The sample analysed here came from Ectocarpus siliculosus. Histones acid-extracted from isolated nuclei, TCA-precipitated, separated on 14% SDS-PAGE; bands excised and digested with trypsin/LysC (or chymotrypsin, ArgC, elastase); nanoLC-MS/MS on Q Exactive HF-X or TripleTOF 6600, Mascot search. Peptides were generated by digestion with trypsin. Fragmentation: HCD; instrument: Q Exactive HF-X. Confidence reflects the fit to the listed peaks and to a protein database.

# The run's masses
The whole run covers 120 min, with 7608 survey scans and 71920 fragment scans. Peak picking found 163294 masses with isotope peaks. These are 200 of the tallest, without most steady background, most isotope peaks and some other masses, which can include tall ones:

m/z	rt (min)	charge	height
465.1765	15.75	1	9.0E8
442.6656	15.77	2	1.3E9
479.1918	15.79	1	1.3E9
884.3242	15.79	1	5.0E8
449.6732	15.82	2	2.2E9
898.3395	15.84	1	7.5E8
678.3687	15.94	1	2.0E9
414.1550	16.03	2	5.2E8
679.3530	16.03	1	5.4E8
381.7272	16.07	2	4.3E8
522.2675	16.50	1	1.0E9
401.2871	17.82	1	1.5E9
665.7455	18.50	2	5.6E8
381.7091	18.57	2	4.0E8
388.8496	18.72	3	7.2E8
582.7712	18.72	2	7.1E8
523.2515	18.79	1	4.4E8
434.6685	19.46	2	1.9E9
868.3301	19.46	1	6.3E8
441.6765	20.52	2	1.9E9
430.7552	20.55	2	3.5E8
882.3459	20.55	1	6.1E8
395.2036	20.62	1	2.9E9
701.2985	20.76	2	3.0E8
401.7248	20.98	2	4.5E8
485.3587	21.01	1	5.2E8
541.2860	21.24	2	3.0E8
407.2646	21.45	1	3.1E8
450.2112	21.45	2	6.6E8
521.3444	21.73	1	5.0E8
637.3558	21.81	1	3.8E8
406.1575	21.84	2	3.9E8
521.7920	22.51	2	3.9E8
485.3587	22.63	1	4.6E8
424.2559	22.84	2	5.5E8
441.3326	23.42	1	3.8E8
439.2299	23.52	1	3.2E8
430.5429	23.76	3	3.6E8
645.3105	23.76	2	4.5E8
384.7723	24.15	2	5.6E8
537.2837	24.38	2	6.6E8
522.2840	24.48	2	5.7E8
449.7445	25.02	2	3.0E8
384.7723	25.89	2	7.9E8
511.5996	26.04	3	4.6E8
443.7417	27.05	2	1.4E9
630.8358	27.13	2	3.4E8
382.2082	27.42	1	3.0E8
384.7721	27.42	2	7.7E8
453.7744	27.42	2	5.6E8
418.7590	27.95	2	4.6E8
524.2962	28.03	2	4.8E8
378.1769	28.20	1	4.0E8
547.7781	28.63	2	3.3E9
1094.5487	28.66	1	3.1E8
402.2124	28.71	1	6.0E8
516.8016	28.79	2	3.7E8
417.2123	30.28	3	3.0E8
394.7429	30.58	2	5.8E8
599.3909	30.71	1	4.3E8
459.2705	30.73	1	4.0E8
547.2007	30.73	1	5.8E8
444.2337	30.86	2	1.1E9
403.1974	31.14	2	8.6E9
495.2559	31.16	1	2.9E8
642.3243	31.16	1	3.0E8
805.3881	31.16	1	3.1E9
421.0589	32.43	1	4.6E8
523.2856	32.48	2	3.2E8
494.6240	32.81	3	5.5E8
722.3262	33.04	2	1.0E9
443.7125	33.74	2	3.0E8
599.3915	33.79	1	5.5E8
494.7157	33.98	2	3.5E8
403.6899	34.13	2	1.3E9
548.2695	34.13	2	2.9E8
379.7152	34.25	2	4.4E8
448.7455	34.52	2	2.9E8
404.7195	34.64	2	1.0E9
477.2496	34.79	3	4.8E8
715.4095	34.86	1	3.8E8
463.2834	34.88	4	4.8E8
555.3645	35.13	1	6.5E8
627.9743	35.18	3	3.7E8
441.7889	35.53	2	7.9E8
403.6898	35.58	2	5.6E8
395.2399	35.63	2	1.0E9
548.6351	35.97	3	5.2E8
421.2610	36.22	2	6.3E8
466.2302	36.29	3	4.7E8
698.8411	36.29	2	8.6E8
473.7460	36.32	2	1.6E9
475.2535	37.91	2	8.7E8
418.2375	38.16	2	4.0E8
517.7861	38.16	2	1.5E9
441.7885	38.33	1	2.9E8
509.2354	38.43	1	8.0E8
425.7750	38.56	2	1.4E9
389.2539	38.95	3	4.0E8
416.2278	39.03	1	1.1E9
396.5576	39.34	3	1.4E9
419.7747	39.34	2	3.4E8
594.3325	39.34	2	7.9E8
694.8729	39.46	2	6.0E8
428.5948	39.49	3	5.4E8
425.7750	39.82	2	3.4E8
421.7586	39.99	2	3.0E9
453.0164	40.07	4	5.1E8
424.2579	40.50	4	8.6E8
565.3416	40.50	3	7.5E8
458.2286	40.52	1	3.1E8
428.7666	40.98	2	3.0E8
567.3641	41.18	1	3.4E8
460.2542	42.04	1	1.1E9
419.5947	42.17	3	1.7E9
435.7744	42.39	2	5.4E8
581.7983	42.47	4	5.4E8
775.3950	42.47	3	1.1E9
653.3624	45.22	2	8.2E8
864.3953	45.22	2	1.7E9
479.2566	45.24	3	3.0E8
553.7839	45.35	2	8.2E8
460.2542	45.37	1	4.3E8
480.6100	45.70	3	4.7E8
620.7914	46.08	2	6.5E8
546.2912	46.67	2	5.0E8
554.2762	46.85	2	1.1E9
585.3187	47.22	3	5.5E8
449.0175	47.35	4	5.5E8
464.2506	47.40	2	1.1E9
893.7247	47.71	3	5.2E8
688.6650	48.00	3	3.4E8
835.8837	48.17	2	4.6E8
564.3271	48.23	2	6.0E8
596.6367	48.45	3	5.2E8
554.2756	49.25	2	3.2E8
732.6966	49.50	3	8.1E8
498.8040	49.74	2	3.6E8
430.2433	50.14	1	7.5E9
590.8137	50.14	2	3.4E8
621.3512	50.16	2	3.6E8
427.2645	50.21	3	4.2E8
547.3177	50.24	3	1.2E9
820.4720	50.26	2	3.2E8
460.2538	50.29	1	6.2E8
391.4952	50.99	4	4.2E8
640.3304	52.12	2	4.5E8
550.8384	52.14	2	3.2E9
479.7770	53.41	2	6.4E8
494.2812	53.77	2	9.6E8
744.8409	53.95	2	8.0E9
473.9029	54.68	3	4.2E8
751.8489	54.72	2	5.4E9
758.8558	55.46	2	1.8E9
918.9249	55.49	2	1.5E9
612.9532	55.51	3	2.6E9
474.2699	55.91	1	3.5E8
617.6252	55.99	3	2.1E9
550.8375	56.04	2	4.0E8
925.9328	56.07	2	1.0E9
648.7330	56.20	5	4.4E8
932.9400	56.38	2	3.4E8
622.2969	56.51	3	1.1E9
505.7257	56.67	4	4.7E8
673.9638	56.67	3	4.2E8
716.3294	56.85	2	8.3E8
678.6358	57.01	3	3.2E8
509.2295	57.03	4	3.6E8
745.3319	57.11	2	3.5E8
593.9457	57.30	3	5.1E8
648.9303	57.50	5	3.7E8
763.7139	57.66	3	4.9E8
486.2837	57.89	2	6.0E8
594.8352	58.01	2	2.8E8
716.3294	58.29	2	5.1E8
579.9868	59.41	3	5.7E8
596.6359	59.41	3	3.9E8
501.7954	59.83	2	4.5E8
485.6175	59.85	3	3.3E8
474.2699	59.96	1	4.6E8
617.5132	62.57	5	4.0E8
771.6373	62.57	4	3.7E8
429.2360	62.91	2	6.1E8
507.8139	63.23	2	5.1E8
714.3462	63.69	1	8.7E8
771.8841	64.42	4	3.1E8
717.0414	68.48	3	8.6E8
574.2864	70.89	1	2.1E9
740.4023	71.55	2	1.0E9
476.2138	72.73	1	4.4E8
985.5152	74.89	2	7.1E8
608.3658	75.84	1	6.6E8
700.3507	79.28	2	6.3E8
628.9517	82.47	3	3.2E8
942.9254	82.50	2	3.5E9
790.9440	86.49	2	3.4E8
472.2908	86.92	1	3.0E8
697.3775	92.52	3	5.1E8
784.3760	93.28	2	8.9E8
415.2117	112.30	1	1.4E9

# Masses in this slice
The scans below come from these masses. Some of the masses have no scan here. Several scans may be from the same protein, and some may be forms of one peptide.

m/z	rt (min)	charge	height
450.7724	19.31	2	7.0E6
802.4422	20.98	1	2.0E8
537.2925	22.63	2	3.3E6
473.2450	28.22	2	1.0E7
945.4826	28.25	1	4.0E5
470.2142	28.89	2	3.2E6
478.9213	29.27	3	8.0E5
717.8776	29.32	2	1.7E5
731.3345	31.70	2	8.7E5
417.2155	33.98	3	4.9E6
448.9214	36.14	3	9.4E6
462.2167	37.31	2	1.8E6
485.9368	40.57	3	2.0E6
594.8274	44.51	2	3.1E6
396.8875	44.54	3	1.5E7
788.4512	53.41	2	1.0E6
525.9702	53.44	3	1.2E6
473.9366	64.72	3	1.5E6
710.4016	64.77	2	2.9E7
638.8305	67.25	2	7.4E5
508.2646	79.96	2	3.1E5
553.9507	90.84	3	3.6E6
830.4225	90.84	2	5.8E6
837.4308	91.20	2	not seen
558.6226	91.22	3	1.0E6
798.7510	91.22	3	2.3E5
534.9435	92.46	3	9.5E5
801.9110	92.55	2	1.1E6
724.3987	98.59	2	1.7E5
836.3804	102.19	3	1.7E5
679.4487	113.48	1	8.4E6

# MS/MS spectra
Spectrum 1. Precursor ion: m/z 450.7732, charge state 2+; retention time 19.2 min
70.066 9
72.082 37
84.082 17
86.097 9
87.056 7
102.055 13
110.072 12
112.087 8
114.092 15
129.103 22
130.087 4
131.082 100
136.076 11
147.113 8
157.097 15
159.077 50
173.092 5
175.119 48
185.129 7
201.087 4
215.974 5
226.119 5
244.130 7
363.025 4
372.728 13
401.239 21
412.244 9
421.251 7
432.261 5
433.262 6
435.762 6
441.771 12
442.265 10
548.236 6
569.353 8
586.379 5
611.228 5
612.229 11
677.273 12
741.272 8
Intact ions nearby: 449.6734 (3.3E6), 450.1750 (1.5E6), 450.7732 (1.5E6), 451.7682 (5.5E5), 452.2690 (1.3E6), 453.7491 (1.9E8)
ID: VGSAGVVRR
Assignment confidence: near certain
From: Small ribosomal subunit protein uS7 domain-containing protein (Esi_0046_0090, D7G1X8)
Annotation:
* 175.119 = y1+
* 586.379 = y5+
* 372.728 = y7++
* 401.239 = y8++
* 157.097 = b2+
* 244.130 = b3+
* 569.353 = y5-NH3+
* 226.119 = b3-H2O+
* 129.103 = a2+
* 441.771 = p-H2O++
* 72.082 = V immonium
* 112.087 = R-NH3 immonium

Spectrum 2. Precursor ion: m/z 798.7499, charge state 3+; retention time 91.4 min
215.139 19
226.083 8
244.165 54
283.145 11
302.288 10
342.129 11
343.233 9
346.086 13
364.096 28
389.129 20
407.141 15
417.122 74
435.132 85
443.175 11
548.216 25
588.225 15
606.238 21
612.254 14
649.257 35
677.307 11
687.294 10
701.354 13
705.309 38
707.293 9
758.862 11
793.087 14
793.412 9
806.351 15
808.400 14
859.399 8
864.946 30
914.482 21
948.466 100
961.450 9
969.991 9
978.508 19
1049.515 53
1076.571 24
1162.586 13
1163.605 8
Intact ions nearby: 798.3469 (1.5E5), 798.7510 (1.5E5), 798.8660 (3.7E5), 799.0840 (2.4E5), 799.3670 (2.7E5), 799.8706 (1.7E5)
ID: QNPVQVLVDAVINSGPREDSTR
Assignment confidence: very likely
From: Small ribosomal subunit protein uS7 domain-containing protein (Esi_0046_0090, D7G1X8)
Annotation:
* 701.354 = y13++
* 758.862 = y14++
* 808.400 = y15++
* 864.946 = y16++
* 914.482 = y17++
* 978.508 = y18++
* 1076.571 = y20++
* 969.991 = y18-NH3++
* 226.083 = b2-NH3+
* 793.087 = p-NH3+++

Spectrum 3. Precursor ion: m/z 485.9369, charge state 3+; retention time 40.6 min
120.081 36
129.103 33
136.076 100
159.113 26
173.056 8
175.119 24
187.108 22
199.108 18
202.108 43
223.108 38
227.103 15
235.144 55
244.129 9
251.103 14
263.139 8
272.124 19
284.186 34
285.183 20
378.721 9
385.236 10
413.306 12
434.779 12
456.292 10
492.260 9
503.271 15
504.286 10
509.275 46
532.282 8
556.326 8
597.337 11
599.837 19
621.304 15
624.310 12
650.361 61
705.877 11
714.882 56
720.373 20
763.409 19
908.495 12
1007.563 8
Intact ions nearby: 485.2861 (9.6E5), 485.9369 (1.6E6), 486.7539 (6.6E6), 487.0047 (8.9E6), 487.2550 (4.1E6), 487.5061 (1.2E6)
ID: YVSVVGVKPHSGNL
Assignment confidence: very likely
From: YCII-related (Esi_0018_0100, D7FNK9)
Annotation:
* 624.310 = y6+
* 908.495 = y9+
* 1007.563 = y10+
* 504.286 = y10++
* 597.337 = y12++
* 263.139 = b2+
* 235.144 = a2+
* 136.076 = Y immonium

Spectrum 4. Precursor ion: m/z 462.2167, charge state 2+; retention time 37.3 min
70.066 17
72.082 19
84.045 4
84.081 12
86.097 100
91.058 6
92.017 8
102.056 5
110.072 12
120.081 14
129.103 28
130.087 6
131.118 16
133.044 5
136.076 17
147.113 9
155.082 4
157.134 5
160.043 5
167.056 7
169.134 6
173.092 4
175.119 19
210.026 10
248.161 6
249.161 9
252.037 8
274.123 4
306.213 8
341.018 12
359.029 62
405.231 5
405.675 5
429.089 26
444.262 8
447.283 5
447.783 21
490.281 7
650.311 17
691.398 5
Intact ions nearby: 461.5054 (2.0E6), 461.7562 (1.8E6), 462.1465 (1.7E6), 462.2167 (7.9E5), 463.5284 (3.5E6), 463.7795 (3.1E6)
ID: LC(+57.02)C(+57.02)ALMR
Assignment confidence: very likely
From: Small ribosomal subunit protein uS7 domain-containing protein (Esi_0046_0090, D7G1X8)
Annotation:
* 175.119 = y1+
* 490.281 = y4+
* 650.311 = y5+
* 405.675 = y6++
* 274.123 = b2+
* 86.097 = L/I immonium
* 133.044 = C(cam) immonium

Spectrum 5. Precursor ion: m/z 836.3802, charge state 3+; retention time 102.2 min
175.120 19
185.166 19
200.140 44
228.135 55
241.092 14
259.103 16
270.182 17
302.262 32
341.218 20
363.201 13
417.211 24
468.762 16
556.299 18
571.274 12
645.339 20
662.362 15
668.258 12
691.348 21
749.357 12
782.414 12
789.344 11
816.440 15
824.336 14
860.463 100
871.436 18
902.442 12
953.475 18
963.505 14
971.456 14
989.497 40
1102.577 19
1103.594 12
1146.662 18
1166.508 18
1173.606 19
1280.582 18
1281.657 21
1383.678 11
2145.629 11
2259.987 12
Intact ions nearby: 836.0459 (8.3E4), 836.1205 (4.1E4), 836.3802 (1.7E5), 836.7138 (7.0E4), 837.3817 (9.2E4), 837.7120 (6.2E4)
ID: unknown

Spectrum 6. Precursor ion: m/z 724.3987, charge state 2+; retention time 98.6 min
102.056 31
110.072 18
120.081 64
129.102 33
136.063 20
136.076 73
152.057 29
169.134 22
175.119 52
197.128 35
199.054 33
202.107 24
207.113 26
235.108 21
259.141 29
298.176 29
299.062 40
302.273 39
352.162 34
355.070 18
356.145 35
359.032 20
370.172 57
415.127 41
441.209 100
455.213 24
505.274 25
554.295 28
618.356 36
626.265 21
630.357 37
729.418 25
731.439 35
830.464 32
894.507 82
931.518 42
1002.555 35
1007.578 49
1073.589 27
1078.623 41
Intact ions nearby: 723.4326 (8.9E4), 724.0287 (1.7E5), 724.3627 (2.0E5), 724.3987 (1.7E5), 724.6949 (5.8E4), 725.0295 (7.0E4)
ID: (+27.99)-VNQALYLITTGAR
Assignment confidence: very likely
From: Small ribosomal subunit protein uS7 domain-containing protein (Esi_0046_0090, D7G1X8)
Annotation:
* 175.119 = y1+
* 505.274 = y5+
* 618.356 = y6+
* 731.439 = y7+
* 894.507 = y8+
* 1007.578 = y9+
* 1078.623 = y10+
* 370.172 = b3+
* 441.209 = b4+
* 554.295 = b5+
* 352.162 = b3-H2O+
* 136.076 = Y immonium

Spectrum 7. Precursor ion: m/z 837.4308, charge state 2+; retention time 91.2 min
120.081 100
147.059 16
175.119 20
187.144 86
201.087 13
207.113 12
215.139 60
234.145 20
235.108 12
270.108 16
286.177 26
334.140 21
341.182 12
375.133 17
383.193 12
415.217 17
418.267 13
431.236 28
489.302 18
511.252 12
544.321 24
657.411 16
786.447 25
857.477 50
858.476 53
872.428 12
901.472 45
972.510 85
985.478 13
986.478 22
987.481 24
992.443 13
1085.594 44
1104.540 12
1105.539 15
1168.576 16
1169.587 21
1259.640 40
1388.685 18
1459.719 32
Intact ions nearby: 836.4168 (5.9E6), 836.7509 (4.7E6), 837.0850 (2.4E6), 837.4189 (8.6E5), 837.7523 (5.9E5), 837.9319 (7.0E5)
ID: TIAEC(+71.04)LADEIINAAR
Assignment confidence: very likely
From: Small ribosomal subunit protein uS7 domain-containing protein (Esi_0046_0090, D7G1X8)
Annotation:
* 175.119 = y1+
* 431.236 = y4+
* 544.321 = y5+
* 657.411 = y6+
* 786.447 = y7+
* 901.472 = y8+
* 972.510 = y9+
* 1085.594 = y10+
* 1259.640 = y11+
* 1388.685 = y12+
* 1459.719 = y13+
* 215.139 = b2+
* 286.177 = b3+
* 415.217 = b4+
* 187.144 = a2+
* 201.087 = int(AE)
* 375.133 = int(AEC(+71.04))

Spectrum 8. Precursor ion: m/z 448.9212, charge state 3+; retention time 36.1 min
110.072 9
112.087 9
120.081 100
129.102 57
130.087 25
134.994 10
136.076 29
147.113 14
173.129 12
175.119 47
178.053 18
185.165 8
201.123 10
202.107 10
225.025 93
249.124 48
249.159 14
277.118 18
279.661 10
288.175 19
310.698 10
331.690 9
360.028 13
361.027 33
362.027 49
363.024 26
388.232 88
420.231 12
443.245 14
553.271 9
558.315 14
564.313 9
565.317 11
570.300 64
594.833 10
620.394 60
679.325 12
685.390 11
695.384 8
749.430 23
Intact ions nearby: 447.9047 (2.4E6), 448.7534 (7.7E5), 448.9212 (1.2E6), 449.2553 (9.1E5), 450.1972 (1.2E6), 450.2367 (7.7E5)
ID: RQAVDLSPFRR
Assignment confidence: near certain
From: Small ribosomal subunit protein uS7 domain-containing protein (Esi_0046_0090, D7G1X8)
Annotation:
* 175.119 = y1+
* 288.175 = y4++
* 331.690 = y5++
* 388.232 = y6++
* 594.833 = y10++
* 570.300 = b5+
* 558.315 = y4-NH3+
* 279.661 = y4-NH3++
* 553.271 = b5-NH3+
* 443.245 = p-NH3+++
* 112.087 = R-NH3 immonium
* 120.081 = F immonium

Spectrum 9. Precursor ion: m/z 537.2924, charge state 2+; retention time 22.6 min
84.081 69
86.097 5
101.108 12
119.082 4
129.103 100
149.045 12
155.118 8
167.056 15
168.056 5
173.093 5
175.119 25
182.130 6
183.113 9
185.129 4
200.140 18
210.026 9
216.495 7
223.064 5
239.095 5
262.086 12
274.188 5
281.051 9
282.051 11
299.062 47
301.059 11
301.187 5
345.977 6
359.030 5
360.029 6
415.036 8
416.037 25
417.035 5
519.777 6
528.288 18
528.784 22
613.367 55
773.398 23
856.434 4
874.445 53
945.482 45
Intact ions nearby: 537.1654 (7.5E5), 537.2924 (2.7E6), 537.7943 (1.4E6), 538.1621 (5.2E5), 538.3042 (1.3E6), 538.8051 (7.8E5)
ID: KATC(+57.02)PIVER
Assignment confidence: near certain
From: Small ribosomal subunit protein uS7 domain-containing protein (Esi_0046_0090, D7G1X8)
Annotation:
* 175.119 = y1+
* 613.367 = y5+
* 773.398 = y6+
* 874.445 = y7+
* 945.482 = y8+
* 200.140 = b2+
* 301.187 = b3+
* 856.434 = y7-H2O+
* 182.130 = b2-H2O+
* 183.113 = b2-NH3+
* 101.108 = a1+
* 528.288 = p-H2O++
* 528.784 = p-NH3++
* 173.093 = int(AT)
* 262.086 = int(TC(+57.02))
* 84.081 = K-NH3 immonium
* 86.097 = L/I immonium

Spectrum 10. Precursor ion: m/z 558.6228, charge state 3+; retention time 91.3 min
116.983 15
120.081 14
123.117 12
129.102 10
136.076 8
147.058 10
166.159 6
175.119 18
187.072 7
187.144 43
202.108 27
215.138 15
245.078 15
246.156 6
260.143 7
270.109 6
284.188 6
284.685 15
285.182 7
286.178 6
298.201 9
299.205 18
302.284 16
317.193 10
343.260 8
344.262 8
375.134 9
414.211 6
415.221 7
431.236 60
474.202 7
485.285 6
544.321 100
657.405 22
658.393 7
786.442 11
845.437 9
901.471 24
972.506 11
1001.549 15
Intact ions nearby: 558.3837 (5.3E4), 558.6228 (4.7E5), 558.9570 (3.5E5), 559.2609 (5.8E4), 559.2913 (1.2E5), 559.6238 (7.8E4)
Same neutral mass as scan 7, at another charge and at about the same time. The peaks in common include that scan's b4+, y1+, y4+, y5+, y6+, y7+, y8+ and y9+.
ID: TIAEC(+71.04)LADEIINAAR
Assignment confidence: likely
From: Small ribosomal subunit protein uS7 domain-containing protein (Esi_0046_0090, D7G1X8), if the peptide is right
Annotation:
* 175.119 = y1+
* 246.156 = y2+
* 317.193 = y3+
* 431.236 = y4+
* 544.321 = y5+
* 657.405 = y6+
* 786.442 = y7+
* 901.471 = y8+
* 972.506 = y9+
* 215.138 = b2+
* 286.178 = b3+
* 415.221 = b4+
* 414.211 = y4-NH3+
* 187.144 = a2+
* 187.072 = int(AD)
* 245.078 = int(DE)
* 375.134 = int(AEC(+71.04))
* 474.202 = int(C(+71.04)LAD)

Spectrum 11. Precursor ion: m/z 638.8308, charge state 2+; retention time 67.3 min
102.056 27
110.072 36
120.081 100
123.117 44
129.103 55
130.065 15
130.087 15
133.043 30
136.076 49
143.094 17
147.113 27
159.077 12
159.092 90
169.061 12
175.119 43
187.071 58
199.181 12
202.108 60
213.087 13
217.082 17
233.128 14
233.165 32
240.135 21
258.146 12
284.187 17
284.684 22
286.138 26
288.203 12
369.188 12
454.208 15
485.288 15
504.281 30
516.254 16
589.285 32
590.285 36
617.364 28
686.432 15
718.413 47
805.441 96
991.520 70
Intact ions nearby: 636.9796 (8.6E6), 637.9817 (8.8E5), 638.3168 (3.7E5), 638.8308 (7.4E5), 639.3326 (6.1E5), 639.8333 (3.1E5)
ID: EGVWSTISLER
Assignment confidence: near certain
From: YCII-related (Esi_0018_0100, D7FNK9)
Annotation:
* 175.119 = y1+
* 504.281 = y4+
* 617.364 = y5+
* 718.413 = y6+
* 805.441 = y7+
* 991.520 = y8+
* 187.071 = b2+
* 286.138 = b3+
* 169.061 = b2-H2O+
* 454.208 = b4-H2O+
* 102.056 = a1+
* 159.077 = a2+
* 258.146 = a3+
* 159.092 = W immonium

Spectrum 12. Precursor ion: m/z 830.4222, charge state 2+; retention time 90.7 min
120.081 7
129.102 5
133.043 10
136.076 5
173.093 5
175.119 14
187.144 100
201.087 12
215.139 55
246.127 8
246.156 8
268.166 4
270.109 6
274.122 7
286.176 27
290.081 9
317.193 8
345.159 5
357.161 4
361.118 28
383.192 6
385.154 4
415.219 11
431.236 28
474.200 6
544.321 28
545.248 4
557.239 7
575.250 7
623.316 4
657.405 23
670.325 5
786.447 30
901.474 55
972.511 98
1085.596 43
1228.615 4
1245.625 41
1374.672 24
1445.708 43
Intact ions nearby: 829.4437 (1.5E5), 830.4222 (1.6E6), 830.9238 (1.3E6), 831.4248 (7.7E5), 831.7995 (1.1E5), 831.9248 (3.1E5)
Compared with scan 7, the neutral mass is about 14.02 Da lighter. Recurring here: scan 7's y1+, y4+, y5+, y6+, y7+, y8+, y9+ and y10+. Shifted by that mass: that scan's y11+ to 1245.625, y12+ to 1374.672, y13+ to 1445.708.
ID: TIAEC(+57.02)LADEIINAAR
Assignment confidence: near certain
From: Small ribosomal subunit protein uS7 domain-containing protein (Esi_0046_0090, D7G1X8)
Annotation:
* 175.119 = y1+
* 246.156 = y2+
* 317.193 = y3+
* 431.236 = y4+
* 544.321 = y5+
* 657.405 = y6+
* 786.447 = y7+
* 901.474 = y8+
* 972.511 = y9+
* 1085.596 = y10+
* 1245.625 = y11+
* 623.316 = y11++
* 1374.672 = y12+
* 1445.708 = y13+
* 215.139 = b2+
* 286.176 = b3+
* 415.219 = b4+
* 575.250 = b5+
* 268.166 = b3-H2O+
* 557.239 = b5-H2O+
* 670.325 = b6-H2O+
* 187.144 = a2+
* 173.093 = int(AE-CO)
* 201.087 = int(AE)
* 246.127 = int(C(+57.02)L-CO)
* 274.122 = int(C(+57.02)L)
* 290.081 = int(EC(+57.02))
* 345.159 = int(C(+57.02)LA)
* 361.118 = int(AEC(+57.02))
* 474.200 = int(IAEC(+57.02))
* 133.043 = C(cam) immonium

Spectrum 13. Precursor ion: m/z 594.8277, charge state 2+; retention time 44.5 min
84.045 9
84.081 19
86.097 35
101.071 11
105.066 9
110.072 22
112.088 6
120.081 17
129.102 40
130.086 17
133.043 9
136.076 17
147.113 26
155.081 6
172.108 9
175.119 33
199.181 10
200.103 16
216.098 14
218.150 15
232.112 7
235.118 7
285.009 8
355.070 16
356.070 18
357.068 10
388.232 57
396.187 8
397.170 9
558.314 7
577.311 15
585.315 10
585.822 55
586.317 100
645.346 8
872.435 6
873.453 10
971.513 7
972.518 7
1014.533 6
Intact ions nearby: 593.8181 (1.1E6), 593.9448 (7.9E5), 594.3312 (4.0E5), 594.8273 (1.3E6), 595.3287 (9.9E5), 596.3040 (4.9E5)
ID: QAVDLSPFRR
Assignment confidence: very likely
From: Small ribosomal subunit protein uS7 domain-containing protein (Esi_0046_0090, D7G1X8)
Annotation:
* 175.119 = y1+
* 388.232 = y6++
* 200.103 = b2+
* 1014.533 = b9+
* 558.314 = y4-NH3+
* 645.346 = y5-NH3+
* 873.453 = y7-NH3+
* 972.518 = y8-NH3+
* 396.187 = b4-H2O+
* 397.170 = b4-NH3+
* 101.071 = a1+
* 172.108 = a2+
* 585.822 = p-H2O++
* 586.317 = p-NH3++
* 84.045 = Q-NH3 immonium
* 86.097 = L/I immonium
* 112.088 = R-NH3 immonium
* 120.081 = F immonium

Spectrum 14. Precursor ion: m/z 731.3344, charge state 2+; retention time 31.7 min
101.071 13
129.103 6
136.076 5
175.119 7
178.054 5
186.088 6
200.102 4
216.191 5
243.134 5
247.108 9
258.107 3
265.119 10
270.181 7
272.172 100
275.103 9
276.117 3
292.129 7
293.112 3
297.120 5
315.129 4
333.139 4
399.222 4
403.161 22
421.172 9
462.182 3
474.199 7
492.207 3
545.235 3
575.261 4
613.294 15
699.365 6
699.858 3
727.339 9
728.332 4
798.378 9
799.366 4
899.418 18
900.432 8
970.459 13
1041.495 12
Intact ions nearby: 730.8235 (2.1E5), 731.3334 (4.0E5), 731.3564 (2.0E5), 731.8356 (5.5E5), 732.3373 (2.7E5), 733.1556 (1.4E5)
ID: EYQAATANPEDPR
Assignment confidence: near certain
From: YCII-related (Esi_0018_0100, D7FNK9)
Annotation:
* 175.119 = y1+
* 272.172 = y2+
* 613.294 = y5+
* 727.339 = y6+
* 798.378 = y7+
* 899.418 = y8+
* 970.459 = y9+
* 1041.495 = y10+
* 293.112 = b2+
* 421.172 = b3+
* 492.207 = b4+
* 275.103 = b2-H2O+
* 403.161 = b3-H2O+
* 474.199 = b4-H2O+
* 545.235 = b5-H2O+
* 265.119 = a2+
* 186.088 = int(AN)
* 200.102 = int(QA)
* 292.129 = int(YQ)
* 101.071 = Q immonium
* 136.076 = Y immonium

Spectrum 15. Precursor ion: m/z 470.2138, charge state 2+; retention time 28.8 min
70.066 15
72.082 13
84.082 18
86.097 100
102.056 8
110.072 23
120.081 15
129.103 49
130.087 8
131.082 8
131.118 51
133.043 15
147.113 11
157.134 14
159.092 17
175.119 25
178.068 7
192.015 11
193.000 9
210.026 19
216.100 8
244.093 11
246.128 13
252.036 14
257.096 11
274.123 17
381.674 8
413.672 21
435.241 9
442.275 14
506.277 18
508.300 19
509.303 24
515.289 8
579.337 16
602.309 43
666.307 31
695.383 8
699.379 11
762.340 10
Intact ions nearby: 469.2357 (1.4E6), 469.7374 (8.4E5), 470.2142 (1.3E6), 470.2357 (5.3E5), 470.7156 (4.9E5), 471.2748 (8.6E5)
Relative to scan 4, this peptide measures about 15.99 Da heavier. Recurring here: that scan's b2+ and y1+. Shifted by that mass, divided by the ion's charge: scan 4's y4+ to 506.277, y5+ to 666.307, y6++ to 413.672.
ID: LC(+57.02)C(+57.02)ALM(+15.99)R
Assignment confidence: near certain
From: Small ribosomal subunit protein uS7 domain-containing protein (Esi_0046_0090, D7G1X8)
Annotation:
* 175.119 = y1+
* 435.241 = y3+
* 506.277 = y4+
* 666.307 = y5+
* 413.672 = y6++
* 274.123 = b2+
* 442.275 = y4-CH4SO+
* 602.309 = y5-CH4SO+
* 762.340 = y6-CH4SO+
* 381.674 = y6-CH4SO++
* 246.128 = a2+
* 86.097 = L/I immonium
* 133.043 = C(cam) immonium

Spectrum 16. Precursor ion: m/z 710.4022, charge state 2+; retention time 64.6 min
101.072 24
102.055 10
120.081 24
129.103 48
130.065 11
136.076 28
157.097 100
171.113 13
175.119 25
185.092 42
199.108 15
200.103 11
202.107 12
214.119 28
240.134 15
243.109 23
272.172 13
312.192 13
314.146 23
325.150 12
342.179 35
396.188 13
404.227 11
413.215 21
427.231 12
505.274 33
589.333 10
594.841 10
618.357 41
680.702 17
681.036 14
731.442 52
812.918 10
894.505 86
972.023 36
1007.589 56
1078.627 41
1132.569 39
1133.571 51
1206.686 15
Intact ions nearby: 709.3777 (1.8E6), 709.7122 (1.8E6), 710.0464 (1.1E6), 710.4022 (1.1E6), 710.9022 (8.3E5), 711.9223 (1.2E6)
Compared with scan 6, this peptide measures about 27.99 Da lighter. The peaks in common include scan 6's y1+, y5+, y6+, y7+, y8+, y9+ and y10+. Moved by the same mass: scan 6's b3+ to 342.179, b4+ to 413.215.
ID: VNQALYLITTGAR
Assignment confidence: near certain
From: Small ribosomal subunit protein uS7 domain-containing protein (Esi_0046_0090, D7G1X8)
Annotation:
* 175.119 = y1+
* 404.227 = y4+
* 505.274 = y5+
* 618.357 = y6+
* 731.442 = y7+
* 894.505 = y8+
* 1007.589 = y9+
* 1078.627 = y10+
* 1206.686 = y11+
* 214.119 = b2+
* 342.179 = b3+
* 413.215 = b4+
* 594.841 = y11-H2O++
* 325.150 = b3-NH3+
* 396.188 = b4-NH3+
* 200.103 = int(QA)
* 243.109 = int(NQ)
* 314.146 = int(NQA)
* 427.231 = int(NQAL)
* 101.072 = Q immonium
* 136.076 = Y immonium

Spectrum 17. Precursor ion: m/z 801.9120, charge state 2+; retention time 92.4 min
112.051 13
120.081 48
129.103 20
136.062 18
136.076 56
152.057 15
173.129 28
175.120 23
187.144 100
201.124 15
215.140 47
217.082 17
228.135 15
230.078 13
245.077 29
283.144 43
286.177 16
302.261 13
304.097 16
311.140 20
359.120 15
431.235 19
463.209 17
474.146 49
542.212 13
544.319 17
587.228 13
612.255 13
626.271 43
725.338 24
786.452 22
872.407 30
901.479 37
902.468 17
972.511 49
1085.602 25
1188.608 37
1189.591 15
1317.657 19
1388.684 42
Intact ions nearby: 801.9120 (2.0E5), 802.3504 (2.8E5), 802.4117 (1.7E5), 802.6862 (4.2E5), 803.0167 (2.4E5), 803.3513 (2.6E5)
Against scan 12, the neutral mass is about 57.02 Da lighter. The peaks in common include scan 12's b3+, y1+, y4+, y5+, y7+, y8+, y9+ and y10+. Shifted by that mass: scan 12's y11+ to 1188.608, y12+ to 1317.657, y13+ to 1388.684.
ID: TIAECLADEIINAAR
Assignment confidence: near certain
From: Small ribosomal subunit protein uS7 domain-containing protein (Esi_0046_0090, D7G1X8)
Annotation:
* 175.120 = y1+
* 431.235 = y4+
* 544.319 = y5+
* 786.452 = y7+
* 901.479 = y8+
* 972.511 = y9+
* 1085.602 = y10+
* 1188.608 = y11+
* 1317.657 = y12+
* 1388.684 = y13+
* 215.140 = b2+
* 286.177 = b3+
* 187.144 = a2+
* 217.082 = int(DE-CO)
* 228.135 = int(IN)
* 245.077 = int(DE)
* 304.097 = int(AEC)

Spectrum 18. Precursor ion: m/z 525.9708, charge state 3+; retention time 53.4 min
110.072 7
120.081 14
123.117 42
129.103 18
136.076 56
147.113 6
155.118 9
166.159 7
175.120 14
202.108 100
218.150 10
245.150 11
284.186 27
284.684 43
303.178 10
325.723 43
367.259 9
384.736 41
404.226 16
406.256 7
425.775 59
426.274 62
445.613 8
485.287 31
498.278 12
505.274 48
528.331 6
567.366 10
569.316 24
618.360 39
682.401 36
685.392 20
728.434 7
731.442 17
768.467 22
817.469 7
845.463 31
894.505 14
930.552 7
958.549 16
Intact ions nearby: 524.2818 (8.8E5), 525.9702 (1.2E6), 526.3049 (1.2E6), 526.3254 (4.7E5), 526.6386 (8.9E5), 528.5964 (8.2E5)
Against scan 16, the neutral mass is about 156.10 Da heavier. Shared peaks include that scan's y1+, y4+, y5+, y6+, y7+ and y8+. Moved by the same mass: scan 16's b3+ to 498.278 (b4+ here), b4+ to 569.316 (b5+ here).
ID: RVNQALYLITTGAR
Assignment confidence: near certain
From: Small ribosomal subunit protein uS7 domain-containing protein (Esi_0046_0090, D7G1X8)
Annotation:
* 175.120 = y1+
* 303.178 = y3+
* 404.226 = y4+
* 505.274 = y5+
* 618.360 = y6+
* 731.442 = y7+
* 894.505 = y8+
* 498.278 = b4+
* 569.316 = b5+
* 682.401 = b6+
* 845.463 = b7+
* 958.549 = b8+
* 817.469 = a7+
* 930.552 = a8+
* 136.076 = Y immonium

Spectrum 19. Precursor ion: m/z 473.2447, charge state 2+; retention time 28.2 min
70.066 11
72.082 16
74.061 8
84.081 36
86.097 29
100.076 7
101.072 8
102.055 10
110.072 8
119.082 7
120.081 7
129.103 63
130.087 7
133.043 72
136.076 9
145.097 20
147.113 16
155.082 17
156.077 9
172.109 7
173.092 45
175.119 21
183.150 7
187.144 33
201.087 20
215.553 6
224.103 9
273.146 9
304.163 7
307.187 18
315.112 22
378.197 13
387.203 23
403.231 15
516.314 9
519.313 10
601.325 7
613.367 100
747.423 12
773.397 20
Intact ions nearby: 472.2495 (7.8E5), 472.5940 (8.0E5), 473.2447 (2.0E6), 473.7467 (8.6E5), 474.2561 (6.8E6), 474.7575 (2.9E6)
Against scan 9, the neutral mass is about 128.10 Da lighter. The peaks in common include that scan's y1+, y5+ and y6+. Shifted by that mass: that scan's b3+ to 173.092 (b2+ here).
ID: ATC(+57.02)PIVER
Assignment confidence: near certain
From: Small ribosomal subunit protein uS7 domain-containing protein (Esi_0046_0090, D7G1X8)
Annotation:
* 175.119 = y1+
* 304.163 = y2+
* 403.231 = y3+
* 516.314 = y4+
* 613.367 = y5+
* 307.187 = y5++
* 773.397 = y6+
* 387.203 = y6++
* 173.092 = b2+
* 378.197 = y6-H2O++
* 155.082 = b2-H2O+
* 315.112 = b3-H2O+
* 145.097 = a2+
* 70.066 = P immonium
* 72.082 = V immonium
* 74.061 = T immonium
* 86.097 = L/I immonium
* 102.055 = E immonium
* 133.043 = C(cam) immonium

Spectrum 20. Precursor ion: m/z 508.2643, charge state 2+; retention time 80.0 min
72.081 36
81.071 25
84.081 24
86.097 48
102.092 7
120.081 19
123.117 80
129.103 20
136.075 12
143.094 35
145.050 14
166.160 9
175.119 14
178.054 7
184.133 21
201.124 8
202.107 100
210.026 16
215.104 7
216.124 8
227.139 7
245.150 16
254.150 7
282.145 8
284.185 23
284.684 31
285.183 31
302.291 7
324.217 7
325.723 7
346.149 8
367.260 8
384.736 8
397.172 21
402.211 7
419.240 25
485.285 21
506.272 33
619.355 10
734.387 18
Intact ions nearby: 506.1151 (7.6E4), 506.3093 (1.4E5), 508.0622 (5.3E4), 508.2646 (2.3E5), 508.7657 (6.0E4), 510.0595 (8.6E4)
ID: (-17.03)-QAVDLSPFR
Assignment confidence: near certain
From: Small ribosomal subunit protein uS7 domain-containing protein (Esi_0046_0090, D7G1X8)
Annotation:
* 175.119 = y1+
* 419.240 = y3+
* 506.272 = y4+
* 619.355 = y5+
* 734.387 = y6+
* 282.145 = b3+
* 397.172 = b4+
* 402.211 = y3-NH3+
* 254.150 = a3+
* 72.081 = V immonium
* 86.097 = L/I immonium
* 120.081 = F immonium

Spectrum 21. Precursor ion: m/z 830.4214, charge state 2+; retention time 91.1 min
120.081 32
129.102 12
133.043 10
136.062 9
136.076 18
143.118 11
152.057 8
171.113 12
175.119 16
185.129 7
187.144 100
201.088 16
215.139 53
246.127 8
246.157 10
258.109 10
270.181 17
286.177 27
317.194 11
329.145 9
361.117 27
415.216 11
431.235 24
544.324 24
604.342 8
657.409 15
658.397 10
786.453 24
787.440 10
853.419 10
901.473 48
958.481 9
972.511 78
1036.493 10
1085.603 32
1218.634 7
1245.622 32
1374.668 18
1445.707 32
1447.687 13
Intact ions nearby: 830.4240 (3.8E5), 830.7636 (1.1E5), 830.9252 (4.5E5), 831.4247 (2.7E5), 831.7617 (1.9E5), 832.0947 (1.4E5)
The same precursor as scan 12 and at about the same time. Shared peaks include that scan's y6+, y7+, y8+, y9+, y10+, y11+, y12+ and y13+.
ID: TIAEC(+57.02)LADEIINAAR
Assignment confidence: near certain
From: Small ribosomal subunit protein uS7 domain-containing protein (Esi_0046_0090, D7G1X8)
Annotation:
* 175.119 = y1+
* 246.157 = y2+
* 317.194 = y3+
* 431.235 = y4+
* 544.324 = y5+
* 657.409 = y6+
* 786.453 = y7+
* 901.473 = y8+
* 972.511 = y9+
* 1085.603 = y10+
* 1245.622 = y11+
* 1374.668 = y12+
* 1445.707 = y13+
* 215.139 = b2+
* 286.177 = b3+
* 415.216 = b4+
* 187.144 = a2+
* 185.129 = int(IA)
* 201.088 = int(AE)
* 361.117 = int(AEC(+57.02))
* 133.043 = C(cam) immonium

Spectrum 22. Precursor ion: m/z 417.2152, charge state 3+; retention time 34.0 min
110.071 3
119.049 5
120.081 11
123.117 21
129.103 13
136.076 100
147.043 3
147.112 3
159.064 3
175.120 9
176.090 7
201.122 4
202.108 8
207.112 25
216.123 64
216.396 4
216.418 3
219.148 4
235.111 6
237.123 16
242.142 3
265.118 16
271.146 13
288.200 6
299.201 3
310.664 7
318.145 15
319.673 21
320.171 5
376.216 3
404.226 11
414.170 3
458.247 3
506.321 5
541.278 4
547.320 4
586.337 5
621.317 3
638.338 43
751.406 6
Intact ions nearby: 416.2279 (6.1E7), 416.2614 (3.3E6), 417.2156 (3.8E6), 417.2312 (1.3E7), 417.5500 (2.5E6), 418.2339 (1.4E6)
ID: YATYLPHTAGR
Assignment confidence: near certain
From: Small ribosomal subunit protein uS7 domain-containing protein (Esi_0046_0090, D7G1X8)
Annotation:
* 175.120 = y1+
* 404.226 = y4+
* 271.146 = y5++
* 638.338 = y6+
* 319.673 = y6++
* 376.216 = y7++
* 235.111 = b2+
* 621.317 = y6-NH3+
* 310.664 = y6-H2O++
* 318.145 = b3-H2O+
* 207.112 = a2+
* 237.123 = int(TY-CO)
* 265.118 = int(TY)
* 110.071 = H immonium
* 136.076 = Y immonium

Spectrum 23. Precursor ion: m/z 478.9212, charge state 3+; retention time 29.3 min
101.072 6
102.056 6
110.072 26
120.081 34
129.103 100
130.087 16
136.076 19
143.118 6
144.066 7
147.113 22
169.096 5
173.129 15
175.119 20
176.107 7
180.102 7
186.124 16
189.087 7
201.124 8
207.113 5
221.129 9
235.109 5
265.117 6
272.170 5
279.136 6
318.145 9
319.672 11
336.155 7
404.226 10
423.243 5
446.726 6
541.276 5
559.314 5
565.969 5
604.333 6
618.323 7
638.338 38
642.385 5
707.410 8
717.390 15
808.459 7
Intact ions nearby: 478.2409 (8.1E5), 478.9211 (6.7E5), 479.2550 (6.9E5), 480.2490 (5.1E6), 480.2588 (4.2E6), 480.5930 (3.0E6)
Relative to scan 22, the neutral mass is about 185.12 Da heavier. Shared peaks include that scan's y1+, y4+, y6+ and y6++.
ID: GKYATYLPHTAGR
Assignment confidence: very likely
From: Small ribosomal subunit protein uS7 domain-containing protein (Esi_0046_0090, D7G1X8)
Annotation:
* 175.119 = y1+
* 404.226 = y4+
* 638.338 = y6+
* 319.672 = y6++
* 186.124 = b2+
* 169.096 = b2-NH3+
* 318.145 = int(YAT-H2O)
* 336.155 = int(YAT)
* 110.072 = H immonium
* 136.076 = Y immonium

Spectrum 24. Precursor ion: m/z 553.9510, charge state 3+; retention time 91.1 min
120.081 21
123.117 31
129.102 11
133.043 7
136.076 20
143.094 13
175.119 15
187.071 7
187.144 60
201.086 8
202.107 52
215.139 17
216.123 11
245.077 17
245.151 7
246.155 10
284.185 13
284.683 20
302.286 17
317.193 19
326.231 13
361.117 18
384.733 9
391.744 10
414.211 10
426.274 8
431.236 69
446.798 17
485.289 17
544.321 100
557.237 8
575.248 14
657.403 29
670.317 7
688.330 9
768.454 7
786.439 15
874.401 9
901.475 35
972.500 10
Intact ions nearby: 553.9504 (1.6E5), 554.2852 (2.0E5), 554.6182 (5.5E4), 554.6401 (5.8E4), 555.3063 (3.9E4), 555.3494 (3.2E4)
Same neutral mass as scan 12, in a different charge state and at about the same time. Shared peaks include scan 12's y2+, y3+, y4+, y5+, y6+, y7+, y8+ and y9+.
ID: TIAEC(+57.02)LADEIINAAR
Assignment confidence: near certain
From: Small ribosomal subunit protein uS7 domain-containing protein (Esi_0046_0090, D7G1X8)
Annotation:
* 175.119 = y1+
* 246.155 = y2+
* 317.193 = y3+
* 431.236 = y4+
* 216.123 = y4++
* 544.321 = y5+
* 657.403 = y6+
* 786.439 = y7+
* 901.475 = y8+
* 972.500 = y9+
* 215.139 = b2+
* 575.248 = b5+
* 688.330 = b6+
* 874.401 = b8+
* 414.211 = y4-NH3+
* 557.237 = b5-H2O+
* 670.317 = b6-H2O+
* 187.144 = a2+
* 187.071 = int(AD)
* 201.086 = int(AE)
* 245.077 = int(DE)
* 361.117 = int(AEC(+57.02))
* 133.043 = C(cam) immonium

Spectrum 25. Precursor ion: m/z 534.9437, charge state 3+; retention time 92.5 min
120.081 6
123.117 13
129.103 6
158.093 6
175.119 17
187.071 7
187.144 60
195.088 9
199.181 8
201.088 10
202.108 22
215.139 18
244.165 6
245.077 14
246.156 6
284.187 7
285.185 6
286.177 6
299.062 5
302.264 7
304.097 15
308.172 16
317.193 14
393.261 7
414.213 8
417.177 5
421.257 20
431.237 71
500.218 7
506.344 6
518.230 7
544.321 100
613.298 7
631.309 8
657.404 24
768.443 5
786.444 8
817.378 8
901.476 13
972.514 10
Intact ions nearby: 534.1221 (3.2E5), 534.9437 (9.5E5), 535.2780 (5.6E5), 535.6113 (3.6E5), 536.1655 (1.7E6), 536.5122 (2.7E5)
Same neutral mass as scan 17, in a different charge state and at about the same time. The peaks in common include scan 17's b2+, b3+, y1+, y4+, y5+, y7+, y8+ and y9+.
ID: TIAECLADEIINAAR
Assignment confidence: near certain
From: Small ribosomal subunit protein uS7 domain-containing protein (Esi_0046_0090, D7G1X8)
Annotation:
* 175.119 = y1+
* 246.156 = y2+
* 317.193 = y3+
* 431.237 = y4+
* 544.321 = y5+
* 657.404 = y6+
* 786.444 = y7+
* 901.476 = y8+
* 972.514 = y9+
* 215.139 = b2+
* 286.177 = b3+
* 518.230 = b5+
* 631.309 = b6+
* 817.378 = b8+
* 158.093 = y1-NH3+
* 414.213 = y4-NH3+
* 768.443 = y7-H2O+
* 500.218 = b5-H2O+
* 613.298 = b6-H2O+
* 187.144 = a2+
* 187.071 = int(AD)
* 201.088 = int(AE)
* 245.077 = int(DE)
* 304.097 = int(AEC)

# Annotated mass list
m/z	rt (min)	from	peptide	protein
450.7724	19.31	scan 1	VGSAGVVRR	Small ribosomal subunit protein uS7 domain-containing protein (D7G1X8)
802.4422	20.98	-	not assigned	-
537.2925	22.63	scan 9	KATC(+57.02)PIVER	Small ribosomal subunit protein uS7 domain-containing protein (D7G1X8)
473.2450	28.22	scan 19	ATC(+57.02)PIVER	Small ribosomal subunit protein uS7 domain-containing protein (D7G1X8)
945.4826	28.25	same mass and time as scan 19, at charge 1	ATC(+57.02)PIVER	Small ribosomal subunit protein uS7 domain-containing protein (D7G1X8)
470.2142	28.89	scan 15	LC(+57.02)C(+57.02)ALM(+15.99)R	Small ribosomal subunit protein uS7 domain-containing protein (D7G1X8)
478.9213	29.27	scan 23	GKYATYLPHTAGR	Small ribosomal subunit protein uS7 domain-containing protein (D7G1X8)
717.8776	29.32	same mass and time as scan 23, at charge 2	GKYATYLPHTAGR	Small ribosomal subunit protein uS7 domain-containing protein (D7G1X8)
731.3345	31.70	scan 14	EYQAATANPEDPR	YCII-related (D7FNK9)
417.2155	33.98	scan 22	YATYLPHTAGR	Small ribosomal subunit protein uS7 domain-containing protein (D7G1X8)
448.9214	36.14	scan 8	RQAVDLSPFRR	Small ribosomal subunit protein uS7 domain-containing protein (D7G1X8)
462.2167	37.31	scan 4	LC(+57.02)C(+57.02)ALMR	Small ribosomal subunit protein uS7 domain-containing protein (D7G1X8)
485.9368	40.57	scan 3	YVSVVGVKPHSGNL	YCII-related (D7FNK9)
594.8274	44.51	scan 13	QAVDLSPFRR	Small ribosomal subunit protein uS7 domain-containing protein (D7G1X8)
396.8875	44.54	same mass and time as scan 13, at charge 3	QAVDLSPFRR	Small ribosomal subunit protein uS7 domain-containing protein (D7G1X8)
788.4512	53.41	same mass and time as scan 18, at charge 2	RVNQALYLITTGAR	Small ribosomal subunit protein uS7 domain-containing protein (D7G1X8)
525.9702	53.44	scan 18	RVNQALYLITTGAR	Small ribosomal subunit protein uS7 domain-containing protein (D7G1X8)
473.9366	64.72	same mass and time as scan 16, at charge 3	VNQALYLITTGAR	Small ribosomal subunit protein uS7 domain-containing protein (D7G1X8)
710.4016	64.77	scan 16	VNQALYLITTGAR	Small ribosomal subunit protein uS7 domain-containing protein (D7G1X8)
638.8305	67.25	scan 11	EGVWSTISLER	YCII-related (D7FNK9)
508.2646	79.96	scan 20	(-17.03)-QAVDLSPFR	Small ribosomal subunit protein uS7 domain-containing protein (D7G1X8)
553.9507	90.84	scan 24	TIAEC(+57.02)LADEIINAAR	Small ribosomal subunit protein uS7 domain-containing protein (D7G1X8)
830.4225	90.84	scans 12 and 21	TIAEC(+57.02)LADEIINAAR	Small ribosomal subunit protein uS7 domain-containing protein (D7G1X8)
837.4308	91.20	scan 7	TIAEC(+71.04)LADEIINAAR	Small ribosomal subunit protein uS7 domain-containing protein (D7G1X8)
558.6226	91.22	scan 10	TIAEC(+71.04)LADEIINAAR (uncertain)	Small ribosomal subunit protein uS7 domain-containing protein (D7G1X8), if the peptide is right
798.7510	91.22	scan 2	QNPVQVLVDAVINSGPREDSTR	Small ribosomal subunit protein uS7 domain-containing protein (D7G1X8)
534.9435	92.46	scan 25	TIAECLADEIINAAR	Small ribosomal subunit protein uS7 domain-containing protein (D7G1X8)
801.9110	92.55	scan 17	TIAECLADEIINAAR	Small ribosomal subunit protein uS7 domain-containing protein (D7G1X8)
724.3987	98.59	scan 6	(+27.99)-VNQALYLITTGAR	Small ribosomal subunit protein uS7 domain-containing protein (D7G1X8)
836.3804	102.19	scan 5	not assigned	-
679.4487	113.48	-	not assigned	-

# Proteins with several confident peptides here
- Scans 1, 2, 4, 6, 7, 8, 9, 12, 13, 15, 16, 17, 18, 19, 20, 21, 22, 23, 24 and 25: 13 peptides of Small ribosomal subunit protein uS7 domain-containing protein (Esi_0046_0090, D7G1X8). These scans cover residues 72-84, 92-107, 135-188 and 197-211 of its 233 residues. Scan 10 may belong here too.
- Scans 3, 11 and 14: 3 peptides of YCII-related (Esi_0018_0100, D7FNK9). These scans cover residues 41-53 and 97-121 of its 121 residues.